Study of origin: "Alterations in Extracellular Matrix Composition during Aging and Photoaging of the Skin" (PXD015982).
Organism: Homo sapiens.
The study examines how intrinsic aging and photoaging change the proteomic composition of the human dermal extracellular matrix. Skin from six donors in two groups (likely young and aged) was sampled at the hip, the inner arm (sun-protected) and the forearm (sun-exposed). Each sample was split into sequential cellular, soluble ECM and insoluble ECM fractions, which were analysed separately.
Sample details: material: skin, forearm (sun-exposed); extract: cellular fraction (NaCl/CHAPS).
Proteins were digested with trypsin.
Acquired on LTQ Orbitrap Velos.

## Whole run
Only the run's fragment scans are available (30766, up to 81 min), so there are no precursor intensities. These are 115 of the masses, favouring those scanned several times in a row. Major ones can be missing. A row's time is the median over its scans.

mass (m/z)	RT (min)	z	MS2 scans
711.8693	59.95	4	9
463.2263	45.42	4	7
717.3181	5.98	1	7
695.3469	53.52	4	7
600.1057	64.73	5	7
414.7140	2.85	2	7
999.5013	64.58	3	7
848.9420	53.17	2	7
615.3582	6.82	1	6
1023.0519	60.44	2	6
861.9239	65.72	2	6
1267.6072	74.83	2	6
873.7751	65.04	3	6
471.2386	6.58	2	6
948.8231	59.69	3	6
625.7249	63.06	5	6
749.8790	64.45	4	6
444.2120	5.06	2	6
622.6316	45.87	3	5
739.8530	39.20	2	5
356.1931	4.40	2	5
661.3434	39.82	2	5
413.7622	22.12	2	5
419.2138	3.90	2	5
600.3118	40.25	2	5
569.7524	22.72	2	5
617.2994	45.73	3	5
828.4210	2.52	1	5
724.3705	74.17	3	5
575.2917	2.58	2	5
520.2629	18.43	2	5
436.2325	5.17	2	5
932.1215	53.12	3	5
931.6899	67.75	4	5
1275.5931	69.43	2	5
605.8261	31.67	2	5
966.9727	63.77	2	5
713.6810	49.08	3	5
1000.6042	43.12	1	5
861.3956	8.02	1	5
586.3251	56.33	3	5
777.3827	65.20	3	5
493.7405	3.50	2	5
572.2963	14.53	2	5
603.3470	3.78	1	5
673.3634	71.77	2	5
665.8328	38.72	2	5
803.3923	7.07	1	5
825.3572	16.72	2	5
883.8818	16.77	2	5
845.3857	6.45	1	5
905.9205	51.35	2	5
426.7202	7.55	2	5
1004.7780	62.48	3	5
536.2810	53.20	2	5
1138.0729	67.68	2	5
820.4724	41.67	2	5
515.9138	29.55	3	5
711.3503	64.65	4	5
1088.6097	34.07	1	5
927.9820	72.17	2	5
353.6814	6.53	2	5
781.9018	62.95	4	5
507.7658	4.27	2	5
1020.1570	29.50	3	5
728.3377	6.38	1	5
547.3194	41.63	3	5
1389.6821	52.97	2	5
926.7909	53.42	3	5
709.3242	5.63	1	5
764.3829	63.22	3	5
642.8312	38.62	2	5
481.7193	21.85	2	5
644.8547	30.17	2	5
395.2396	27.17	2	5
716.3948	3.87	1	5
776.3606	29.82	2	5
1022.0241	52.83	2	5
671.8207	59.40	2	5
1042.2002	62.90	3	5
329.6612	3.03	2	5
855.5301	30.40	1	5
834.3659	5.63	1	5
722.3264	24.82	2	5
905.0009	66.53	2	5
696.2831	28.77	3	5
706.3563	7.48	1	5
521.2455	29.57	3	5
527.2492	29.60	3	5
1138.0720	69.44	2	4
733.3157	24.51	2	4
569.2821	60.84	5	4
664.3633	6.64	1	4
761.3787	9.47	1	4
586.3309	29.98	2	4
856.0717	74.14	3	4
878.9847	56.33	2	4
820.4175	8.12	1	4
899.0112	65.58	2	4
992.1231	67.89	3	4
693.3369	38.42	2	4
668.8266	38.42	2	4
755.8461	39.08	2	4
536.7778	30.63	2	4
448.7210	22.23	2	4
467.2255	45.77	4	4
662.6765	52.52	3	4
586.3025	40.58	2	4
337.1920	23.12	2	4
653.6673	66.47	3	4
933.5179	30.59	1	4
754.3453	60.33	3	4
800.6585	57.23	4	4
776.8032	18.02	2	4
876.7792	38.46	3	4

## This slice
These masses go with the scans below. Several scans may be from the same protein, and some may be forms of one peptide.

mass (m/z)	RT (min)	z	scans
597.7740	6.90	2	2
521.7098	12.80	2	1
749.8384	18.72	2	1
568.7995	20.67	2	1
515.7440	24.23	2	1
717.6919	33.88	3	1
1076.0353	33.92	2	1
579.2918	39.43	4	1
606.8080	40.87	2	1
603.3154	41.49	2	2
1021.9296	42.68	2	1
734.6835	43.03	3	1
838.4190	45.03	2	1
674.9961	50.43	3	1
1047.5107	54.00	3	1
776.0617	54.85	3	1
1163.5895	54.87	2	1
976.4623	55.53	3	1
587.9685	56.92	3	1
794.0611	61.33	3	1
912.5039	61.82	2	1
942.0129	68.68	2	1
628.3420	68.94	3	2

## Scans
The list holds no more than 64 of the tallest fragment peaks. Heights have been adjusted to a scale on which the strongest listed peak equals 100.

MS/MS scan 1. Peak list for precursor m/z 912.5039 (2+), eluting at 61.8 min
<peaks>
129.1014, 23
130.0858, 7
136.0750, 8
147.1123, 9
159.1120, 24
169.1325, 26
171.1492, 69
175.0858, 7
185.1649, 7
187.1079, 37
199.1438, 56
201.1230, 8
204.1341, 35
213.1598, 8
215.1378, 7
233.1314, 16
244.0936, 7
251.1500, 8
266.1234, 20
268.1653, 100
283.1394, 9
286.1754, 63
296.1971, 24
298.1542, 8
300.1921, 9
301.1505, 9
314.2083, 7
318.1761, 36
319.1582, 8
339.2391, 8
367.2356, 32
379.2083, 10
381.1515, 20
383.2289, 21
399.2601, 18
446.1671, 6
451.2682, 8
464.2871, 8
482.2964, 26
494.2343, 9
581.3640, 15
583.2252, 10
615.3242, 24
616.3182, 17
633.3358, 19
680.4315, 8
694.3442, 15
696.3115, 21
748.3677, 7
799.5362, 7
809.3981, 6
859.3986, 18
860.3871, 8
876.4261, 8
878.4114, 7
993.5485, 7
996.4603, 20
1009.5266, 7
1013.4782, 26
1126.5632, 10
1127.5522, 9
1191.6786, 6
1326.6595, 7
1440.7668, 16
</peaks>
Annotation: y1+ +K at 147.1123 | y2+ +G at 204.1341 | y3+ +N at 318.1761 | y5+ +W(ox)L at 633.3358 | y6+ +D at 748.3677 | y7+ +Q at 876.4261 | y8+ +H at 1013.4782 | y9+ +L at 1126.5632 | b2+ +VV at 199.1438 | b3+ +S at 286.1754 | b11+ at 1191.6786 | y1-H2O+ at 129.1014 | y1-NH3+ at 130.0858 | y2-NH3+ at 187.1079 | y3-NH3+ at 301.1505 | y7-NH3+ at 859.3986 | y8-NH3+ at 996.4603 | b3-H2O+ at 268.1653 | b4-H2O+ at 367.2356 | b6-H2O+ at 581.3640 | b7-H2O+ at 680.4315 | a2+ at 171.1492 | internal VL-CO at 185.1649 | internal TV at 201.1230 | internal VL at 213.1598 | internal LT at 215.1378 | internal QD at 244.0936 | internal LH at 251.1500 | internal HQ at 266.1234 | internal VLT-H2O at 296.1971 | internal SVL at 300.1921 | internal VLT at 314.2083 | internal LHQ at 379.2083 | internal HQD at 381.1515 | internal VSVL at 399.2601 | internal QDW(ox) at 446.1671 | internal TVLH at 451.2682 | internal LHQD at 494.2343 | internal HQDW(ox) at 583.2252
Top hit: VVSVLTVLHQDW(ox)LNGK [medium]

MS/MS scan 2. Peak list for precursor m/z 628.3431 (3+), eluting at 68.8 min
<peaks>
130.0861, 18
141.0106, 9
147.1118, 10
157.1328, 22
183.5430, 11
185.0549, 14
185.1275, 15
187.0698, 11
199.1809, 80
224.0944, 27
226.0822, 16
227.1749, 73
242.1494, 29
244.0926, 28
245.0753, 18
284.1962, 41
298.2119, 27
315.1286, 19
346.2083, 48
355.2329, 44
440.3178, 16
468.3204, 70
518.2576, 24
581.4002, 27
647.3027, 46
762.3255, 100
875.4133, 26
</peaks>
Annotation: y1+ +K at 147.1118 | y3+ +AQ at 346.2083 | y5+ +GD at 518.2576 | y6+ +E at 647.3027 | y7+ +D at 762.3255 | y8+ +L at 875.4133 | b2+ +IL at 227.1749 | b3+ +A at 298.2119 | b5+ +IG at 468.3204 | b6+ +L at 581.4002 | y1-NH3+ at 130.0861 | a2+ at 199.1809 | internal LA-CO at 157.1328 | internal LA at 185.1275 | internal EG at 187.0698 | internal NE-H2O at 226.0822 | internal AIG at 242.1494 | internal NE at 244.0926 | internal DE at 245.0753 | internal IGL at 284.1962 | internal NEA at 315.1286 | internal LAIG at 355.2329
Top hit: ILAIGLINEALDEGDAQK [high]

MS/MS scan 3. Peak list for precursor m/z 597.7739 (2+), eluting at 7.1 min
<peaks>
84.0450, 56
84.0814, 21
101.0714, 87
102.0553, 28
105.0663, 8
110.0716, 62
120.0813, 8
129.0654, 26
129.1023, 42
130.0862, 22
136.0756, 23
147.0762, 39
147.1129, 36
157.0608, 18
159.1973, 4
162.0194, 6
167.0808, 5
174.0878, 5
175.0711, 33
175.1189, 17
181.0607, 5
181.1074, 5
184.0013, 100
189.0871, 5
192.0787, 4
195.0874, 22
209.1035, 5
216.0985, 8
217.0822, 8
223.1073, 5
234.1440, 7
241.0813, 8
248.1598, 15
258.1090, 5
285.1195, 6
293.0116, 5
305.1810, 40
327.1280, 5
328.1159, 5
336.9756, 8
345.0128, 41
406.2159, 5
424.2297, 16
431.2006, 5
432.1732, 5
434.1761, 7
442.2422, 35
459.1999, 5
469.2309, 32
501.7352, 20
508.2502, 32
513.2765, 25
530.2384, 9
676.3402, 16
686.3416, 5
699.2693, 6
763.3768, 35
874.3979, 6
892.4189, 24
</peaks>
Annotation: y1+ +K at 147.1129 | y2+ +T at 248.1598 | y3+ +G at 305.1810 | y4+ +H at 442.2422 | y5+ +A at 513.2765 | y6+ +Y at 676.3402 | y7+ +S at 763.3768 | y8+ +E at 892.4189 | b2+ +SS at 175.0711 | b4+ +QE at 432.1732 | y1-H2O+ at 129.1023 | y1-NH3+ at 130.0862 | y4-H2O+ at 424.2297 | y8-H2O+ at 874.3979 | y9-H2O++ at 501.7352 | b2-H2O+ at 157.0608 | b3-H2O+ at 285.1195 | a2+ at 147.0762 | internal AH-CO at 181.1074 | internal ES-CO at 189.0871 | internal HG at 195.0874 | internal AH at 209.1035 | internal SQ at 216.0985 | internal ES at 217.0822 | internal QE at 258.1090 | internal SYAH at 459.1999 | immonium E-H2O at 84.0450 | immonium K-NH3 at 84.0814 | immonium Q at 101.0714 | immonium E at 102.0553 | immonium H at 110.0716 | immonium Y at 136.0756
Top hit: SSQESYAHGTK [high]

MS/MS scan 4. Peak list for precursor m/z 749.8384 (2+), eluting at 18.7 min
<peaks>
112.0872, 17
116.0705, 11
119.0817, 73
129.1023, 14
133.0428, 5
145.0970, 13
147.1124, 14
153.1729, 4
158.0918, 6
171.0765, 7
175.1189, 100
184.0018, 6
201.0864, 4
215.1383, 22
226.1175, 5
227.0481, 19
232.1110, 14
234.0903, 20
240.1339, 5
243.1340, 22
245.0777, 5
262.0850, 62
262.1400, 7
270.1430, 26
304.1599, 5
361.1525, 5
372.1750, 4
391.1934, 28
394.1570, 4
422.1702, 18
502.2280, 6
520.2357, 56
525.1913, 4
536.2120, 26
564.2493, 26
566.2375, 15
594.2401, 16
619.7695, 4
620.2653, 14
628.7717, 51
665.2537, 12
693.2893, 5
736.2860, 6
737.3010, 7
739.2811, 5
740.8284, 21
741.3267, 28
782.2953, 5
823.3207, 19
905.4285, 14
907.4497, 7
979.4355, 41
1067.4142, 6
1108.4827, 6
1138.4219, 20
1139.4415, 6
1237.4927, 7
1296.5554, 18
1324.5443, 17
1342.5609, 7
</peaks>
Annotation: y1+ +R at 175.1189 | y2+ +E at 304.1599 | y3+ +S at 391.1934 | y4+ +E at 520.2357 | y8+ at 905.4285 | y10++ +AE(na) at 564.2493 | y11++ +E at 628.7717 | y12++ +E at 693.2893 | b2+ +LE at 243.1340 | b3+ +E at 372.1750 | b5+ +AE(na) at 594.2401 | b9+ at 979.4355 | b10+ +E at 1108.4827 | b12+ +SE at 1324.5443 | y1-NH3+ at 158.0918 | y4-H2O+ at 502.2280 | y11-H2O++ at 619.7695 | y11-NH3++ at 620.2653 | a2+ at 215.1383 | a12+ at 1296.5554 | parent-H2O++ at 740.8284 | parent-NH3++ at 741.3267 | internal EA at 201.0864 | internal DE at 245.0777 | immonium R-NH3 at 112.0872
Top hit: LEEAEKAADESER, carrying a sodium ion in place of a proton (+21.982 Da) at an undetermined site [fairly high]

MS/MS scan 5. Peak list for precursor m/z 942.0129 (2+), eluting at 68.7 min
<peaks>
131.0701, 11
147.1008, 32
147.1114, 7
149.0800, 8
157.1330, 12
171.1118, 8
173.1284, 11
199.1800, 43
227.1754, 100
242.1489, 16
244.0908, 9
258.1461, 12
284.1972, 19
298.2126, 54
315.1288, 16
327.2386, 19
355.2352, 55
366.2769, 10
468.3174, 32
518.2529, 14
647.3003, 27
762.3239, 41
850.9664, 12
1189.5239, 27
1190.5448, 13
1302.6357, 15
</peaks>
Same neutral mass as scan 2, at another charge and at about the same time. The peaks in common include that scan's b2+, b3+, b5+, y1+, y5+, y6+ and y7+.
Annotation: y1+ +K at 147.1114 | y5+ at 518.2529 | y6+ +E at 647.3003 | y7+ +D at 762.3239 | y11+ at 1189.5239 | y12+ +I at 1302.6357 | b2+ +IL at 227.1754 | b3+ +A at 298.2126 | b5+ +IG at 468.3174 | y2-NH3+ at 258.1461 | a2+ at 199.1800 | internal IG at 171.1118 | internal AIG at 242.1489 | internal NE at 244.0908 | internal IGL at 284.1972 | internal NEA at 315.1288 | internal LAIG at 355.2352
Top hit: ILAIGLINEALDEGDAQK [high]

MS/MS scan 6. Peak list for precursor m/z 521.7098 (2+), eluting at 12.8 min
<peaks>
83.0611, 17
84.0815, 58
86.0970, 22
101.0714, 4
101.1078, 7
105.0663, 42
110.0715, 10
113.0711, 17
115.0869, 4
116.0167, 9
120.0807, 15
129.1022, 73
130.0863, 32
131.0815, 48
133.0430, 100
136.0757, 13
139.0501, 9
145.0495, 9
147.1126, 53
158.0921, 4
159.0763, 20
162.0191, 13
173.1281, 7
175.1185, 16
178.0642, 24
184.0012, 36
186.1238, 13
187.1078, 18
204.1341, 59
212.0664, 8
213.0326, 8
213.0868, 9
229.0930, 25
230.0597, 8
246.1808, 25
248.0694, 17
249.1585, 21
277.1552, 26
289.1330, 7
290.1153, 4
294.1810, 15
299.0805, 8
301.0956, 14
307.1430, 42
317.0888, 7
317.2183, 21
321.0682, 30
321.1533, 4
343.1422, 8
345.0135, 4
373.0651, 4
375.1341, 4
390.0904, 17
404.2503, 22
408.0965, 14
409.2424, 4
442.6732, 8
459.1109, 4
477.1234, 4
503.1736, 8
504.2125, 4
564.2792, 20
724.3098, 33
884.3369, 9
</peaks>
Annotation: y1+ +K at 147.1126 | y2+ +G at 204.1341 | y3+ +L at 317.2183 | y4+ +S at 404.2503 | y5+ +C(cam) at 564.2792 | y6+ +C(cam) at 724.3098 | y7+ +C(cam) at 884.3369 | y7++ at 442.6732 | b2+ +AS at 159.0763 | y1-H2O+ at 129.1022 | y1-NH3+ at 130.0863 | y2-H2O+ at 186.1238 | y2-NH3+ at 187.1078 | b3-H2O+ at 301.0956 | a2+ at 131.0815 | immonium K-NH3 at 84.0815 | immonium L/I at 86.0970 | immonium K at 101.1078 | immonium C(cam) at 133.0430
Top hit: ASC(cam)C(cam)C(cam)SLGK [high]

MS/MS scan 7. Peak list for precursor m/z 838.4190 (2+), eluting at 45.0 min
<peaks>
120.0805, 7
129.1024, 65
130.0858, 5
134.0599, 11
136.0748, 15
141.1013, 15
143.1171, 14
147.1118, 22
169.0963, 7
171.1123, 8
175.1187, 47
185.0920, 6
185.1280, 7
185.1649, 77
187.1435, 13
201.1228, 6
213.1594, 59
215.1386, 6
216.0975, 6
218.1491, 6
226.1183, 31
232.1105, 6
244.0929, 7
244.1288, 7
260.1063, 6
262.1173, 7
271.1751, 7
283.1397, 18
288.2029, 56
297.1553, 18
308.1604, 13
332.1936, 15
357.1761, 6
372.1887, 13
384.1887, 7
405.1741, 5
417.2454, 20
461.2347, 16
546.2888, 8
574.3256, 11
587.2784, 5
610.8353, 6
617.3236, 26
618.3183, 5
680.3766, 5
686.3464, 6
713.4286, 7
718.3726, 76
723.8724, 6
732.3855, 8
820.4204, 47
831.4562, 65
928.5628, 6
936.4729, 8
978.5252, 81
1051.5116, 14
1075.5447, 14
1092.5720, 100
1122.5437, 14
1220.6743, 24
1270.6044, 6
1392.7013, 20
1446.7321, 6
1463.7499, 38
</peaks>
Annotation: y1+ +K at 147.1118 | y2+ +A at 218.1491 | y3+ +N at 332.1936 | y4+ +E at 461.2347 | y5+ +L at 574.3256 | y8+ +SQF at 936.4729 | y9+ +D at 1051.5116 | y10+ +A at 1122.5437 | b2+ +GL at 171.1123 | y1-H2O+ at 129.1024 | y1-NH3+ at 130.0858 | y2-NH3+ at 201.1228 | a2+ at 143.1171 | immonium F at 120.0805
Top hit: GLSPAQADSQFLENAK [fairly high]
Looks chimeric with: VLAGDKNFITAEELR/2 at m/z 838.46, with y1+ at 175.1187 | b2+ at 213.1594 | y2+ at 288.2029 | y3+ at 417.2454 | y4+ at 546.2888 | y5+ at 617.3236 | y6+ at 718.3726 | y7+ at 831.4562 | y8+ at 978.5252 | y9+ at 1092.5720 | y12+ at 1392.7013 | y13+ at 1463.7499

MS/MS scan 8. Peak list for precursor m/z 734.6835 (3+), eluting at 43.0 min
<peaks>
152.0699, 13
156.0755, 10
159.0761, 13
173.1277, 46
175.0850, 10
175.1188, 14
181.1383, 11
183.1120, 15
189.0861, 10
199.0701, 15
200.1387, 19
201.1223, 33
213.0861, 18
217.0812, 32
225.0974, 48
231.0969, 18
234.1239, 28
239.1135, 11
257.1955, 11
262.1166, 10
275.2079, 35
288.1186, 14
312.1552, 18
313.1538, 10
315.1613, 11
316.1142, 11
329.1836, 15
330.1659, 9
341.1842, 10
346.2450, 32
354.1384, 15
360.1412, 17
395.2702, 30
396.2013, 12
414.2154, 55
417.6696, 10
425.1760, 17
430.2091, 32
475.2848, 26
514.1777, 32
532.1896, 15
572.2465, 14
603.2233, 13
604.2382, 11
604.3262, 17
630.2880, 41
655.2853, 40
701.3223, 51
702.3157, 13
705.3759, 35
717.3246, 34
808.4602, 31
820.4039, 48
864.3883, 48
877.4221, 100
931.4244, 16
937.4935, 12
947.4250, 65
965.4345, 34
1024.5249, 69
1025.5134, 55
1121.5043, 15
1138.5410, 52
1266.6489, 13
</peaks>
Annotation: none made
Top hit: unknown

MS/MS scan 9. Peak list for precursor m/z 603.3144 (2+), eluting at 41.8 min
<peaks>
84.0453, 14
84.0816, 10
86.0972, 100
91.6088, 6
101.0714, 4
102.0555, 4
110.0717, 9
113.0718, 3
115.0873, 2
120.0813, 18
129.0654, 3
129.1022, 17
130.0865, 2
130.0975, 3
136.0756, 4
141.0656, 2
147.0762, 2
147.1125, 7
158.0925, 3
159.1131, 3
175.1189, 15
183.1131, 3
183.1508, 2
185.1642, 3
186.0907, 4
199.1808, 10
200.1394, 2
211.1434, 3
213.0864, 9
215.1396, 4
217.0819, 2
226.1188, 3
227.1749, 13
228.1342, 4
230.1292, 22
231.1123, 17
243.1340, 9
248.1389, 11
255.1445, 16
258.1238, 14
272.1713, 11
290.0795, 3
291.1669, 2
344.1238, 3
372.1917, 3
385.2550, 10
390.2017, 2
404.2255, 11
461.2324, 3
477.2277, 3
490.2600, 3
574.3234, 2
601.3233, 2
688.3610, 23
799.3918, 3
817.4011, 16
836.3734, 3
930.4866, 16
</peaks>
Annotation: y1+ +R at 175.1189 | y2+ +P at 272.1713 | y3+ +L at 385.2550 | y5+ +SE at 601.3233 | y6+ +S at 688.3610 | y7+ +E at 817.4011 | y8+ +L at 930.4866 | y1-NH3+ at 158.0925 | y2-NH3+ at 255.1445 | y7-H2O+ at 799.3918 | b2-H2O+ at 258.1238 | b3-NH3+ at 372.1917 | a1+ at 101.0714 | a2+ at 248.1389 | internal LP-CO at 183.1508 | internal LP at 211.1434 | internal LE-CO at 215.1396 | internal ES at 217.0819 | internal LE at 243.1340 | internal FLE at 390.2017 | immonium E-H2O at 84.0453 | immonium L/I at 86.0972 | immonium E at 102.0555 | immonium F at 120.0813
Top hit: QFLESSELPR [high]

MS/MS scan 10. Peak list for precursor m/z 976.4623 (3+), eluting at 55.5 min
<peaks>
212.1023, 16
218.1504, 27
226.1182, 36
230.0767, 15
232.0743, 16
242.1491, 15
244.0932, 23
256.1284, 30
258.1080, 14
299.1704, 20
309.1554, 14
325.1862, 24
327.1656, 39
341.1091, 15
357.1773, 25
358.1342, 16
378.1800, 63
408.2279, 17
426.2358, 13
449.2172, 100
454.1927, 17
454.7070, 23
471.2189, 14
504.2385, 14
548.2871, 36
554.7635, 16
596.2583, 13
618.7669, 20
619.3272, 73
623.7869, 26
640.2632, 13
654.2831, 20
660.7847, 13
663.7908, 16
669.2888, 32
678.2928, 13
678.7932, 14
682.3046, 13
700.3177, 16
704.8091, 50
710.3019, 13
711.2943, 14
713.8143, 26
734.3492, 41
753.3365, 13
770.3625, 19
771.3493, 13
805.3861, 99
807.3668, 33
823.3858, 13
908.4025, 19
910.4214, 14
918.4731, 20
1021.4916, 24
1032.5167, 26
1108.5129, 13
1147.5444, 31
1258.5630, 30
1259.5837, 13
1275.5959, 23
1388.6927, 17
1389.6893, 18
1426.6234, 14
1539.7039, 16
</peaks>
Annotation: y2+ +AK at 218.1504 | y3+ +C(cam) at 378.1800 | y4+ +A at 449.2172 | y5+ +V at 548.2871 | y6+ +A at 619.3272 | y7+ +D at 734.3492 | y8+ +A at 805.3861 | y9+ +I at 918.4731 | y10+ +N at 1032.5167 | y11+ +D at 1147.5444 | y12+ +Q at 1275.5959 | y13+ +L at 1388.6927 | b3+ +TPG at 256.1284 | b4+ +A at 327.1656 | b5+ +V at 426.2358 | b8+ +NAC(cam) at 771.3493 | b9+ +H at 908.4025 | b9++ at 454.7070 | b10+ +L at 1021.4916 | b11+ +S at 1108.5129 | b11++ at 554.7635 | b13++ +C(cam)S at 678.2928 | b14+ +A at 1426.6234 | b14++ at 713.8143 | b15+ +L at 1539.7039 | b15++ at 770.3625 | y12-NH3+ at 1258.5630 | b4-H2O+ at 309.1554 | b5-H2O+ at 408.2279 | b8-H2O+ at 753.3365 | b13-H2O++ at 669.2888 | b14-H2O++ at 704.8091 | a4+ at 299.1704 | internal PGA at 226.1182 | internal DN at 230.0767 | internal AC(cam) at 232.0743 | internal LQ at 242.1491 | internal QD at 244.0932 | internal ADA at 258.1080 | internal PGAV at 325.1862 | internal LQD at 357.1773 | internal QDN at 358.1342 | internal LQDN at 471.2189 | b13++ 13C at 678.7932 | y13+ 13C at 1389.6893
Top hit: TPGAVNAC(cam)HLSC(cam)SALLQDNIADAVAC(cam)AK [high]

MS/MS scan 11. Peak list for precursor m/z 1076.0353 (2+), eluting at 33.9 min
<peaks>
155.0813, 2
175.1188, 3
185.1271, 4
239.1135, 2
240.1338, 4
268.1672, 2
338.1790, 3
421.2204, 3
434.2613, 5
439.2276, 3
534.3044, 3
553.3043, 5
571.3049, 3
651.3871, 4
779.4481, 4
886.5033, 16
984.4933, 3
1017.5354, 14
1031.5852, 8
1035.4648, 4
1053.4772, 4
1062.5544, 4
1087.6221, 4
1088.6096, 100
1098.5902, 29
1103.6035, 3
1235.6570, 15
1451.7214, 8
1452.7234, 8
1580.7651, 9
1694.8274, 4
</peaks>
Annotation: y1+ +R at 175.1188 | y8+ at 886.5033 | y10+ +PD at 1098.5902 | y11+ +H at 1235.6570 | y13+ +SE at 1451.7214 | y14+ +E at 1580.7651 | b5+ at 571.3049 | b9+ at 1053.4772 | y9-NH3+ at 984.4933 | b5-H2O+ at 553.3043 | b9-H2O+ at 1035.4648 | y13+ 13C at 1452.7234
Top hit: EAEKLESEHPDQAQAILSR [fairly high]

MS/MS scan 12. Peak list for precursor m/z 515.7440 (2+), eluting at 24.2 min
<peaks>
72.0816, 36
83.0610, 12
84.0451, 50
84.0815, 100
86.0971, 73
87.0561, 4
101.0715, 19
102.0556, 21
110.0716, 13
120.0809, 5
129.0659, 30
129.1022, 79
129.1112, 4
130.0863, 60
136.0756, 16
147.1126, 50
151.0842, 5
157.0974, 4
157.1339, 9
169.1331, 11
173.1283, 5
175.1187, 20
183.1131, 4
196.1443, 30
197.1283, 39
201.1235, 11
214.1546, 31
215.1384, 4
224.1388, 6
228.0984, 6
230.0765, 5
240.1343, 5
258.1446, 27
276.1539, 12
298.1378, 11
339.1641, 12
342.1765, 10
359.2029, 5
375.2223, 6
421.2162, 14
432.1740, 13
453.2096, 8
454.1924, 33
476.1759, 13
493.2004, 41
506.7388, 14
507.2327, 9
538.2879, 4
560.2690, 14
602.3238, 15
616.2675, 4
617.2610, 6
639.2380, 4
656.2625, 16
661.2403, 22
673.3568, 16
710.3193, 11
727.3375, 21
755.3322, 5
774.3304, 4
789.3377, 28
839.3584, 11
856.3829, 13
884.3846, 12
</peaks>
Annotation: y1+ +K at 147.1126 | y2+ +E at 276.1539 | y3+ +V at 375.2223 | y4+ +Y at 538.2879 | y6+ +ND(na) at 789.3377 | b4+ at 493.2004 | b5+ +Y at 656.2625 | b6+ +V at 755.3322 | b7+ +E at 884.3846 | y1-H2O+ at 129.1022 | y1-NH3+ at 130.0863 | y2-H2O+ at 258.1446 | b2-H2O+ at 224.1388 | b3-NH3+ at 339.1641 | b4-NH3+ at 476.1759 | b5-NH3+ at 639.2380 | a1+ at 101.0715 | a2+ at 214.1546 | a6+ at 727.3375 | a7+ at 856.3829 | parent-H2O++ at 506.7388 | parent-NH3++ at 507.2327 | immonium V at 72.0816 | immonium E-H2O at 84.0451 | immonium K-NH3 at 84.0815 | immonium L/I at 86.0971 | immonium N at 87.0561 | immonium E at 102.0556 | immonium Y at 136.0756
Top hit: QINDYVEK plus a sodium ion in place of a proton (+21.982 Da), site not determined [fairly high]

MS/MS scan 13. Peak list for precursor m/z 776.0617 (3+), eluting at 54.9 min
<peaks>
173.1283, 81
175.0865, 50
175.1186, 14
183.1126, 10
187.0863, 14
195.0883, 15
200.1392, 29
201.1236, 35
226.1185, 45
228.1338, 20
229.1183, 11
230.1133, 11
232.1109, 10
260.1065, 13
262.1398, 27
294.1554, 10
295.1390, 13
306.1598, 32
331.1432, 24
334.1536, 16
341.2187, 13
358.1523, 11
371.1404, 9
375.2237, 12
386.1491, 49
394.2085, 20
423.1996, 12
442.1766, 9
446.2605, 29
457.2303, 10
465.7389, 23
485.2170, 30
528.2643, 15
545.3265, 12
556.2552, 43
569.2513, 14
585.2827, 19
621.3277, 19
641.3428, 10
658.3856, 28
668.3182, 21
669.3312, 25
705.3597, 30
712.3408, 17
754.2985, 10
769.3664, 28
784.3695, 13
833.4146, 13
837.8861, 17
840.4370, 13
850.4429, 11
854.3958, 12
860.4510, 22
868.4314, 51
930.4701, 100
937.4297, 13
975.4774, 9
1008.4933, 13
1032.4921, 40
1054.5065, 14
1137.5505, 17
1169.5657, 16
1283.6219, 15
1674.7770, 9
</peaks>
Annotation: y2+ +DK at 262.1398 | y3+ +I at 375.2237 | y4+ +A at 446.2605 | y5+ +V at 545.3265 | y6+ +C(cam) at 705.3597 | y7+ +Q at 833.4146 | y8+ +P at 930.4701 | y8++ at 465.7389 | b2+ +SI at 201.1236 | b6+ at 712.3408 | b7+ +G at 769.3664 | b8+ +V at 868.4314 | b9+ +W at 1054.5065 | b11+ +TQ at 1283.6219 | y8-NH3++ at 457.2303 | b2-H2O+ at 183.1126 | b10-H2O+ at 1137.5505 | a2+ at 173.1283 | a8+ at 840.4370 | internal HGV at 294.1554 | internal C(cam)VA at 331.1432 | internal PQC(cam) at 386.1491 | internal PQC(cam)V at 485.2170 | internal PQC(cam)VA at 556.2552
Top hit: SITC(cam)IHGVWTQLPQC(cam)VAIDK [high]
Looks chimeric with: FWEVISDEHGIDPTGSYHGDSDLQLER/4 at m/z 776.36, with y1+ at 175.1186 | b2+ at 334.1536 | y5+ at 658.3856 | y7+ at 860.4510 | y8+ at 975.4774 | y9+ at 1032.4921 | y15+ at 1674.7770

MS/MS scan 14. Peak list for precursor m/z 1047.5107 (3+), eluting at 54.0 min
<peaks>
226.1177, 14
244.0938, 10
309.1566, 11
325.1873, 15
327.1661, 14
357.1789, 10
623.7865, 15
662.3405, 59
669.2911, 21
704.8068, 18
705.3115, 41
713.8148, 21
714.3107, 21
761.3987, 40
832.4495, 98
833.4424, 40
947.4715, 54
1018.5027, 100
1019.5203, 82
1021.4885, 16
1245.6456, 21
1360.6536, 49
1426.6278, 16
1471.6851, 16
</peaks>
Annotation: y5+ at 662.3405 | y6+ +V at 761.3987 | y7+ +A at 832.4495 | y8+ +D at 947.4715 | y9+ +A at 1018.5027 | y11+ +NI at 1245.6456 | y12+ +D at 1360.6536 | y27++ at 1471.6851 | b4+ at 327.1661 | b10+ at 1021.4885 | b14+ at 1426.6278 | b14++ at 713.8148 | b4-H2O+ at 309.1566 | b13-H2O++ at 669.2911 | b14-H2O++ at 704.8068 | b14-NH3++ at 705.3115 | internal PGA at 226.1177 | internal QD at 244.0938 | internal PGAV at 325.1873 | internal LQD at 357.1789 | b14++ 13C at 714.3107
Top hit: TPGAVNAC(cam)HLSC(cam)SALLQDNIADAVAC(cam)AK(cam)R [very low]

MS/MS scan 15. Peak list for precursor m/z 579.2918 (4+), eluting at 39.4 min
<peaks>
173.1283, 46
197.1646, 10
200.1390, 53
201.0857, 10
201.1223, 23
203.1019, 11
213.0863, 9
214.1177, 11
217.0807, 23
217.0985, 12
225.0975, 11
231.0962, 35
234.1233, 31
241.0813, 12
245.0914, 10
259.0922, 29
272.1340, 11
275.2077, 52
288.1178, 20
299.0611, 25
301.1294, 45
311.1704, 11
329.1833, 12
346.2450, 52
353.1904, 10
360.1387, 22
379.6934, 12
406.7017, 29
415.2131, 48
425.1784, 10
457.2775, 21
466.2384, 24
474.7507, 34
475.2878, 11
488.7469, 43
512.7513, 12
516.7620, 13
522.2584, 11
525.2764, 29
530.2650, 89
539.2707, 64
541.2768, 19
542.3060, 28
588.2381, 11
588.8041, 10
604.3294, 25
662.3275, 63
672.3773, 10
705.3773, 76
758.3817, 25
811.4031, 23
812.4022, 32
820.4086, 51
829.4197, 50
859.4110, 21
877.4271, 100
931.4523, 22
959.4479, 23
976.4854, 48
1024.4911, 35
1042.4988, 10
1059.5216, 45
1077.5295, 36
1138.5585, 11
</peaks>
Annotation: y2+ +KK at 275.2077 | y3+ +A at 346.2450 | y4+ +E at 475.2878 | y5+ +E at 604.3294 | y6+ +T at 705.3773 | y6++ at 353.1904 | y7+ +D at 820.4086 | y8+ +G at 877.4271 | y9+ +F at 1024.4911 | y9++ at 512.7513 | b4+ at 542.3060 | b6+ +SE at 758.3817 | b6++ at 379.6934 | b7+ +A at 829.4197 | b7++ at 415.2131 | b8+ +F at 976.4854 | b8++ at 488.7469 | b9+ +T at 1077.5295 | b9++ at 539.2707 | b10++ +V at 588.8041 | y4-H2O+ at 457.2775 | y8-H2O+ at 859.4110 | b4-NH3+ at 525.2764 | b7-H2O+ at 811.4031 | b7-NH3+ at 812.4022 | b7-NH3++ at 406.7017 | b9-H2O+ at 1059.5216 | b9-H2O++ at 530.2650 | internal TV-CO at 173.1283 | internal AK at 200.1390 | internal EA at 201.0857 | internal TV at 201.1223 | internal TE-CO at 203.1019 | internal TE-H2O at 213.0863 | internal VN at 214.1177 | internal SE at 217.0807 | internal HS at 225.0975 | internal TE at 231.0962 | internal EE-H2O at 241.0813 | internal EE at 259.0922 | internal SEA at 288.1178 | internal YH at 301.1294 | internal EAK-H2O at 311.1704 | internal EAK at 329.1833 | internal TEE at 360.1387 | internal HSEA at 425.1784
Top hit: KLYHSEAFTVNFGDTEEAKK [high]

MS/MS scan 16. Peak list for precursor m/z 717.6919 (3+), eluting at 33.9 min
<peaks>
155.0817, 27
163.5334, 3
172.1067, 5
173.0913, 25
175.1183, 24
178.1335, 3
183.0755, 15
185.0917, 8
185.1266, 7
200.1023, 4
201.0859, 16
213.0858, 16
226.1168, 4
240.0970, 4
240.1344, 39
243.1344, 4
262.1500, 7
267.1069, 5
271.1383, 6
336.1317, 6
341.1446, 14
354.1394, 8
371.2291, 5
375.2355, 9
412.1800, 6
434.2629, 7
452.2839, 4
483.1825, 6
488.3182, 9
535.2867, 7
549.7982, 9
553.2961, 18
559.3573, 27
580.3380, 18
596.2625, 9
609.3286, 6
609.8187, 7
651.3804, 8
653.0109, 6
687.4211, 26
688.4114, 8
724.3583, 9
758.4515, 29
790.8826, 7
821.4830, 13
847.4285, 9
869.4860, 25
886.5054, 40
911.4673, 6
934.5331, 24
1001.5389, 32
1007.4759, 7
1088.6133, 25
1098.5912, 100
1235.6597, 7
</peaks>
The same neutral mass as scan 11, in a different charge state and at about the same time. Shared peaks include that scan's y1+, y8+, y10+ and y11+.
Annotation: y1+ +R at 175.1183 | y2+ +S at 262.1500 | y3+ +L at 375.2355 | y4+ +I at 488.3182 | y5+ +A at 559.3573 | y6+ +Q at 687.4211 | y7+ +A at 758.4515 | y8+ +Q at 886.5054 | y9+ +D at 1001.5389 | y10+ +P at 1098.5912 | y10++ at 549.7982 | y11+ +H at 1235.6597 | y14++ +ESE at 790.8826 | y15++ +L at 847.4285 | y16++ +K at 911.4673 | b2+ +EA at 201.0859 | y8-NH3+ at 869.4860 | y11-H2O++ at 609.3286 | y11-NH3++ at 609.8187 | b2-H2O+ at 183.0755 | b5-H2O+ at 553.2961 | a2+ at 173.0913 | internal QA-CO at 172.1067 | internal PD-CO at 185.0917 | internal AI at 185.1266 | internal QA at 200.1023 | internal PD at 213.0858 | internal LE at 243.1344 | internal EH at 267.1069 | internal AQA at 271.1383 | internal SEH-H2O at 336.1317 | internal PDQ at 341.1446 | internal SEH at 354.1394 | internal EKL at 371.2291 | internal PDQA at 412.1800 | internal ESEH at 483.1825
Top hit: EAEKLESEHPDQAQAILSR [high]

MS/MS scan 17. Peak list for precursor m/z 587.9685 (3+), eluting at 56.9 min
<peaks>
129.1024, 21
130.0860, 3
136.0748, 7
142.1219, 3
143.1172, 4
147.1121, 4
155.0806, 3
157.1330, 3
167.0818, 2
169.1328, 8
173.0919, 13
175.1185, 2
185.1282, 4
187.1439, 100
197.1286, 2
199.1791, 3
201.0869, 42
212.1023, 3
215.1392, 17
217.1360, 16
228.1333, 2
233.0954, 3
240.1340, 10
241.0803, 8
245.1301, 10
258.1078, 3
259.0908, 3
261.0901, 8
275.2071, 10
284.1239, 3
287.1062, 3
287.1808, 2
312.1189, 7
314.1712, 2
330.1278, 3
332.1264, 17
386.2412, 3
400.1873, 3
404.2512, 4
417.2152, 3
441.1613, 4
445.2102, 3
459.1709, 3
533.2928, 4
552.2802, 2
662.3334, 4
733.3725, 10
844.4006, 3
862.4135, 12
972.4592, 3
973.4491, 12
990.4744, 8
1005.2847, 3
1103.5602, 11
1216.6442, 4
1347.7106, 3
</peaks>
Annotation: y1+ +K at 147.1121 | y2+ +K at 275.2071 | y3+ +E at 404.2512 | y4+ +E at 533.2928 | y5+ +E at 662.3334 | y6+ +A at 733.3725 | y7+ +E at 862.4135 | y8+ +Q at 990.4744 | y9+ +L at 1103.5602 | y9++ at 552.2802 | y10+ +L at 1216.6442 | b2+ +TL at 215.1392 | y1-H2O+ at 129.1024 | y1-NH3+ at 130.0860 | y3-H2O+ at 386.2412 | y7-H2O+ at 844.4006 | y8-H2O+ at 972.4592 | y8-NH3+ at 973.4491 | b2-H2O+ at 197.1286 | a2+ at 187.1439 | internal LA-CO at 157.1330 | internal AE-CO at 173.0919 | internal LA at 185.1282 | internal AE at 201.0869 | internal ML-CO at 217.1360 | internal EM-CO at 233.0954 | internal EE-H2O at 241.0803 | internal ML at 245.1301 | internal QE at 258.1078 | internal EE at 259.0908 | internal EM at 261.0901 | internal EAE-H2O at 312.1189 | internal LAE at 314.1712 | internal EAE at 330.1278 | internal AEM at 332.1264 | internal LAEM at 445.2102 | internal EAEE at 459.1709
Top hit: TLAEMLLQEAEEEKK [high]

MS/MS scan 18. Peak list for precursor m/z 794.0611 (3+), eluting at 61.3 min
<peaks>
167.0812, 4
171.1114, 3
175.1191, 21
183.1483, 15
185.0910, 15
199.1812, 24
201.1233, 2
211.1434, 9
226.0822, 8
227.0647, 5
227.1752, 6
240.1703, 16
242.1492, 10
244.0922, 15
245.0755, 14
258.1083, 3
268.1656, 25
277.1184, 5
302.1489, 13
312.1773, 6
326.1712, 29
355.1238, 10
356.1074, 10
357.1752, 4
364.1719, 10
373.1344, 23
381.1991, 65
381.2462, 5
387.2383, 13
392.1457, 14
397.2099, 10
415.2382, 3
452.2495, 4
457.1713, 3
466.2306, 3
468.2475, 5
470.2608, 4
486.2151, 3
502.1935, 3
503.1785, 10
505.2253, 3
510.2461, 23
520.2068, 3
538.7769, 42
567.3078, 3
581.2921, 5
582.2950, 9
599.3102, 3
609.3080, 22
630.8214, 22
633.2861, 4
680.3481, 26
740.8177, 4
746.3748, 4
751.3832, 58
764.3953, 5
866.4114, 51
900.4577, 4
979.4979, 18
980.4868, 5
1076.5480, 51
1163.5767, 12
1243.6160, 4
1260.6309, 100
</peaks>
Annotation: none made
Top hit: not identified

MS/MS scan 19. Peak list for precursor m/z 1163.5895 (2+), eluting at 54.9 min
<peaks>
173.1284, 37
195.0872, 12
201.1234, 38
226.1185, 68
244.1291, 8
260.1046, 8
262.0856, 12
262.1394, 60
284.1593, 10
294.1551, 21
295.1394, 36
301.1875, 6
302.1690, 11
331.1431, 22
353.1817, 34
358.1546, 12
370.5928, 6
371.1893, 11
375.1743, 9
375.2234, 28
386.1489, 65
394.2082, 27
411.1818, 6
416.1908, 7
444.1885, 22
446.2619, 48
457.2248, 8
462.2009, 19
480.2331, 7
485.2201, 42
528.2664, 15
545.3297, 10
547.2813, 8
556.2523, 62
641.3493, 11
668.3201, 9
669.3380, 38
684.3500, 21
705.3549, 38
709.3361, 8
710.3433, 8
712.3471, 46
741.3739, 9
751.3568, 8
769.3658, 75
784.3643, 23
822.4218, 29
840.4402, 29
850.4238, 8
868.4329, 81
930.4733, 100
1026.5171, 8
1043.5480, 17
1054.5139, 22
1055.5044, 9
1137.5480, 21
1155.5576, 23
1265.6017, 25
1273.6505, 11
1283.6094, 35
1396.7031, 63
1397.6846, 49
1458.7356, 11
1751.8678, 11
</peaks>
The same neutral mass as scan 13, in a different charge state and at about the same time. The peaks in common include that scan's b9+, b11+, y2+, y3+, y4+, y5+, y6+ and y8+.
Annotation: y2+ +DK at 262.1394 | y3+ +I at 375.2234 | y4+ +A at 446.2619 | y5+ +V at 545.3297 | y6+ +C(cam) at 705.3549 | y8+ +PQ at 930.4733 | y9+ +L at 1043.5480 | y12+ +WTQ at 1458.7356 | y15+ +HGV at 1751.8678 | b2+ +SI at 201.1234 | b3+ +T at 302.1690 | b4+ +C(cam) at 462.2009 | b6+ +IH at 712.3471 | b7+ +G at 769.3658 | b8+ +V at 868.4329 | b9+ +W at 1054.5139 | b10+ +T at 1155.5576 | b11+ +Q at 1283.6094 | b12+ +L at 1396.7031 | y2-H2O+ at 244.1291 | y9-NH3+ at 1026.5171 | b3-H2O+ at 284.1593 | b4-H2O+ at 444.1885 | b7-H2O+ at 751.3568 | b8-H2O+ at 850.4238 | b10-H2O+ at 1137.5480 | b11-H2O+ at 1265.6017 | a2+ at 173.1284 | a6+ at 684.3500 | a7+ at 741.3739 | a8+ at 840.4402 | internal HG at 195.0872 | internal PQ at 226.1185 | internal C(cam)V at 260.1046 | internal TC(cam) at 262.0856 | internal HGV at 294.1551 | internal C(cam)VA at 331.1431 | internal PQC(cam) at 386.1489 | internal C(cam)IH at 411.1818 | internal WTQ at 416.1908 | internal HGVW at 480.2331 | internal PQC(cam)V at 485.2201 | internal PQC(cam)VA at 556.2523 | internal PQC(cam)VAI at 669.3380
Top hit: SITC(cam)IHGVWTQLPQC(cam)VAIDK [high]

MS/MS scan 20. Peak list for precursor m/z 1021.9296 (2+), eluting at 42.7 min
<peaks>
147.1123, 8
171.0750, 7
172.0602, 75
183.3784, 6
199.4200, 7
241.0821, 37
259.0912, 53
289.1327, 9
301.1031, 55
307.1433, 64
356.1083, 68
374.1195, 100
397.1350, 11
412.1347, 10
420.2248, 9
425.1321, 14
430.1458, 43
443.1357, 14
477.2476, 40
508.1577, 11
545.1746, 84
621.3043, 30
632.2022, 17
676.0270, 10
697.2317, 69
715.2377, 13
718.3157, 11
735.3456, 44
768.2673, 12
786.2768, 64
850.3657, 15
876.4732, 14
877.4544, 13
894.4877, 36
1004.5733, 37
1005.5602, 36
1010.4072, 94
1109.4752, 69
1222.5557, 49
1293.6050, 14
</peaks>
Annotation: y1+ +K at 147.1123 | y2+ +C(cam) at 307.1433 | y3+ +L at 420.2248 | y4+ +G at 477.2476 | y6+ +GS at 621.3043 | y7+ +N at 735.3456 | y8+ +D at 850.3657 | y9+ +C(cam) at 1010.4072 | y10+ +V at 1109.4752 | y11+ +L at 1222.5557 | y12+ +A at 1293.6050 | y2-H2O+ at 289.1327 | y7-NH3+ at 718.3157
Top hit: C(cam)EEETTALVC(cam)DNGSGLC(cam)K [high]

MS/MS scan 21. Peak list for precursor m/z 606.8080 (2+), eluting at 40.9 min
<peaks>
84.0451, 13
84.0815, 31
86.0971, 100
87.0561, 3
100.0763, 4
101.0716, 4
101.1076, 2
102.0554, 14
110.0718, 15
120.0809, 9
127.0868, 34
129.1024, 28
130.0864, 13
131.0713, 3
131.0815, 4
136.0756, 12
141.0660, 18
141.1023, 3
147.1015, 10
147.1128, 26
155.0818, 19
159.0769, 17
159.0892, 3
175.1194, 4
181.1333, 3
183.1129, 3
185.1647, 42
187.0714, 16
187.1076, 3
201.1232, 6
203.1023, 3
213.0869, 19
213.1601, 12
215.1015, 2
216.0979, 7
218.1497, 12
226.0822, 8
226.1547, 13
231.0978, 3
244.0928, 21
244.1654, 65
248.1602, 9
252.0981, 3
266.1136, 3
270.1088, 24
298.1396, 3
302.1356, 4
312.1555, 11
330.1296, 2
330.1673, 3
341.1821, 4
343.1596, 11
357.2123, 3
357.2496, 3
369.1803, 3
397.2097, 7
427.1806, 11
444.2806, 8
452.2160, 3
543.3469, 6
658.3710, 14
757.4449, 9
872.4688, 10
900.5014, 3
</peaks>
Annotation: y1+ +K at 147.1128 | y2+ +P at 244.1654 | y3+ +L at 357.2496 | y4+ +S at 444.2806 | y5+ +V at 543.3469 | y6+ +D at 658.3710 | y7+ +V at 757.4449 | y8+ +D at 872.4688 | b2+ +GE at 187.0714 | b3+ +G at 244.0928 | y1-H2O+ at 129.1024 | y1-NH3+ at 130.0864 | y2-H2O+ at 226.1547 | b3-H2O+ at 226.0822 | a2+ at 159.0769 | a3+ at 216.0979 | internal GP-CO at 127.0868 | internal GP at 155.0818 | internal SL-H2O at 183.1129 | internal VS at 187.1076 | internal SL at 201.1232 | internal PD at 213.0869 | internal DV at 215.1015 | internal GPD at 270.1088 | internal DVS at 302.1356 | internal PDV at 312.1555 | internal DVD at 330.1296 | internal PDVD at 427.1806 | immonium E-H2O at 84.0451 | immonium K-NH3 at 84.0815 | immonium L/I at 86.0971 | immonium K at 101.1076 | immonium E at 102.0554
Top hit: GEGPDVDVSLPK [high]

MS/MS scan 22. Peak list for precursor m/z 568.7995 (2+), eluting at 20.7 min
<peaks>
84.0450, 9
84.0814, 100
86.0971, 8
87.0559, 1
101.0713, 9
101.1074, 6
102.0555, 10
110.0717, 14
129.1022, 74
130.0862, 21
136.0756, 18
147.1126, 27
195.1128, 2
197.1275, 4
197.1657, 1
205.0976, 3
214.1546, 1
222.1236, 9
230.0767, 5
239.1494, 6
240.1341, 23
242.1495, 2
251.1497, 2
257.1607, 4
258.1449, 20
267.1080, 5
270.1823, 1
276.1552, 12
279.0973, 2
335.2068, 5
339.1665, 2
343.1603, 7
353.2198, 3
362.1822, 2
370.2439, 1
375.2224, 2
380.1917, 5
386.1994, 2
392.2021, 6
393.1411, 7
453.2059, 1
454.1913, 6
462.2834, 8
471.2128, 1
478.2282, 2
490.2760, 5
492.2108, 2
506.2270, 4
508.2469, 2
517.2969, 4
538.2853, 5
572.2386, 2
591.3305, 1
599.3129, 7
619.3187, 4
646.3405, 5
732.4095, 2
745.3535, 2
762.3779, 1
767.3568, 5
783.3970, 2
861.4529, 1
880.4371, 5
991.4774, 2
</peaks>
Against scan 12, the neutral mass is about 106.11 Da heavier. Shared peaks include that scan's y1+, y2+, y3+ and y4+. Moved by the same mass: scan 12's b4+ to 599.3129 (b5+ here), b5+ to 762.3779 (b6+ here), b6+ to 861.4529 (b7+ here).
Annotation: y1+ +K at 147.1126 | y2+ +E at 276.1552 | y3+ +V at 375.2224 | y4+ +Y at 538.2853 | y6+ +ND at 767.3568 | y7+ +I at 880.4371 | b2+ +KQ at 257.1607 | b3+ +I at 370.2439 | b5+ +ND at 599.3129 | b6+ +Y at 762.3779 | b7+ +V at 861.4529 | y1-H2O+ at 129.1022 | y1-NH3+ at 130.0862 | y2-H2O+ at 258.1449 | y8-NH3+ at 991.4774 | b2-H2O+ at 239.1494 | b2-NH3+ at 240.1341 | b3-NH3+ at 353.2198 | b6-NH3+ at 745.3535 | a1+ at 101.1074 | internal IND at 343.1603 | internal NDY at 393.1411 | internal NDYV at 492.2108 | internal INDY at 506.2270 | immonium E-H2O at 84.0450 | immonium K-NH3 at 84.0814 | immonium L/I at 86.0971 | immonium N at 87.0559 | immonium Q at 101.0713 | immonium E at 102.0555 | immonium Y at 136.0756
Top hit: KQINDYVEK [high]

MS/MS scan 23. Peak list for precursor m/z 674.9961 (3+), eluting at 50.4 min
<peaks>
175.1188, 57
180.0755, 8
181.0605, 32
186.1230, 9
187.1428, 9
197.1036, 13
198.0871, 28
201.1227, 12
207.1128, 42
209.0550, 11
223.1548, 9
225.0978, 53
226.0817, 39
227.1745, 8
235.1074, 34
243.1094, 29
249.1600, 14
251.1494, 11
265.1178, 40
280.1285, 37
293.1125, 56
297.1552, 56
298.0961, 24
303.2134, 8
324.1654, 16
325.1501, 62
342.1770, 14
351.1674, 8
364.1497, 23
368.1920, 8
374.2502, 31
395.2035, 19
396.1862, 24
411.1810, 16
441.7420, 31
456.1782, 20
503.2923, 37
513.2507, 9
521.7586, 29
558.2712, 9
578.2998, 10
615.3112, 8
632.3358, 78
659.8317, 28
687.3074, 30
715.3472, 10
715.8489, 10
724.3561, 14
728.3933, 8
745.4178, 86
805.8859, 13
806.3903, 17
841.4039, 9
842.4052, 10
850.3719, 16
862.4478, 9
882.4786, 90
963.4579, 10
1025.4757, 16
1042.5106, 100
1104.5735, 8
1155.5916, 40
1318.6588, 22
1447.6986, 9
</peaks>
Annotation: y1+ +R at 175.1188 | y2+ +K at 303.2134 | y3+ +A at 374.2502 | y4+ +E at 503.2923 | y5+ +E at 632.3358 | y6+ +L at 745.4178 | y7+ +H at 882.4786 | y7++ at 441.7420 | y8+ +C(cam) at 1042.5106 | y8++ at 521.7586 | y9+ +L at 1155.5916 | y9++ at 578.2998 | y10+ +Y at 1318.6588 | y10++ at 659.8317 | y11+ +E at 1447.6986 | y11++ at 724.3561 | y12++ +Y at 805.8859 | y13++ +A at 841.4039 | b2+ +QN at 243.1094 | b3+ +V at 342.1770 | y5-NH3+ at 615.3112 | y6-NH3+ at 728.3933 | y8-NH3+ at 1025.4757 | y11-H2O++ at 715.3472 | b2-H2O+ at 225.0978 | b2-NH3+ at 226.0817 | b3-H2O+ at 324.1654 | b3-NH3+ at 325.1501 | b4-H2O+ at 395.2035 | b4-NH3+ at 396.1862 | b5-H2O+ at 558.2712 | b6-H2O+ at 687.3074 | b7-H2O+ at 850.3719 | b8-H2O+ at 963.4579 | internal AY-CO at 207.1128 | internal HL-CO at 223.1548 | internal AY at 235.1074 | internal HL at 251.1494 | internal YE-CO at 265.1178 | internal YE at 293.1125 | internal C(cam)H at 298.0961 | internal AYE at 364.1497 | internal LC(cam)H at 411.1810 | internal YEY at 456.1782 | y11-H2O++ 13C at 715.8489 | y12++ 13C at 806.3903
Top hit: QNVAYEYLC(cam)HLEEAKR [high]

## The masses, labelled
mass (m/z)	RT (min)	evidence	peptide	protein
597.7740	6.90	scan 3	SSQESYAHGTK	CFH
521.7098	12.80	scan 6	ASC(cam)C(cam)C(cam)SLGK	FBN1
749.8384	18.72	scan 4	LEEAEKAADESER with a sodium ion in place of a proton (+21.982 Da) (unlocalised)	TPM4 (or a close relative)
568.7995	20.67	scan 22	KQINDYVEK	SERPINA1
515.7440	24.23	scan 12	QINDYVEK, carrying a sodium ion in place of a proton (+21.982 Da) at an undetermined site	SERPINA1
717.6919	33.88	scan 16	EAEKLESEHPDQAQAILSR	SPTBN1
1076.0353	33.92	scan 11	EAEKLESEHPDQAQAILSR	SPTBN1
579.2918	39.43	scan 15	KLYHSEAFTVNFGDTEEAKK	SERPINA1
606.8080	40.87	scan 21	GEGPDVDVSLPK	AHNAK
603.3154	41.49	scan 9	QFLESSELPR	SNX2
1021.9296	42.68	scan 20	C(cam)EEETTALVC(cam)DNGSGLC(cam)K	ACTG2
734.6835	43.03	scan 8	not assigned	-
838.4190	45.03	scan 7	GLSPAQADSQFLENAK	EPB41L2
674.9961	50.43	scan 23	QNVAYEYLC(cam)HLEEAKR	IQGAP1
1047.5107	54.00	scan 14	TPGAVNAC(cam)HLSC(cam)SALLQDNIADAVAC(cam)AK(cam)R (only a guess)	LYZ, if the peptide is right
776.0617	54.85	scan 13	SITC(cam)IHGVWTQLPQC(cam)VAIDK	CFH
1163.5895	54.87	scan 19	SITC(cam)IHGVWTQLPQC(cam)VAIDK	CFH
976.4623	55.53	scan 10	TPGAVNAC(cam)HLSC(cam)SALLQDNIADAVAC(cam)AK	LYZ
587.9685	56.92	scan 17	TLAEMLLQEAEEEKK	OLFML1
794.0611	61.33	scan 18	not assigned	-
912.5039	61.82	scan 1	VVSVLTVLHQDW(ox)LNGK (uncertain)	Immunoglobulin gamma-1 heavy chain (P0DOX5) (or a close relative), if the peptide is right
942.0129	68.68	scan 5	ILAIGLINEALDEGDAQK	IQGAP1
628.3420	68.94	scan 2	ILAIGLINEALDEGDAQK	IQGAP1

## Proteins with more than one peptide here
- Scans 2, 5 and 23: 2 peptides of Ras GTPase-activating-like protein IQGAP1 (IQGAP1, P46940). These scans cover residues 37-52 and 539-556 of its 1657 residues.
- Scans 3, 13 and 19: 2 peptides of Complement factor H (CFH, P08603). These scans cover residues 730-749 and 886-896 of its 1231 residues.
- Scans 12, 15 and 22: 3 peptides of Alpha-1-antitrypsin (SERPINA1, P01009). These scans cover residues 160-187 of its 418 residues.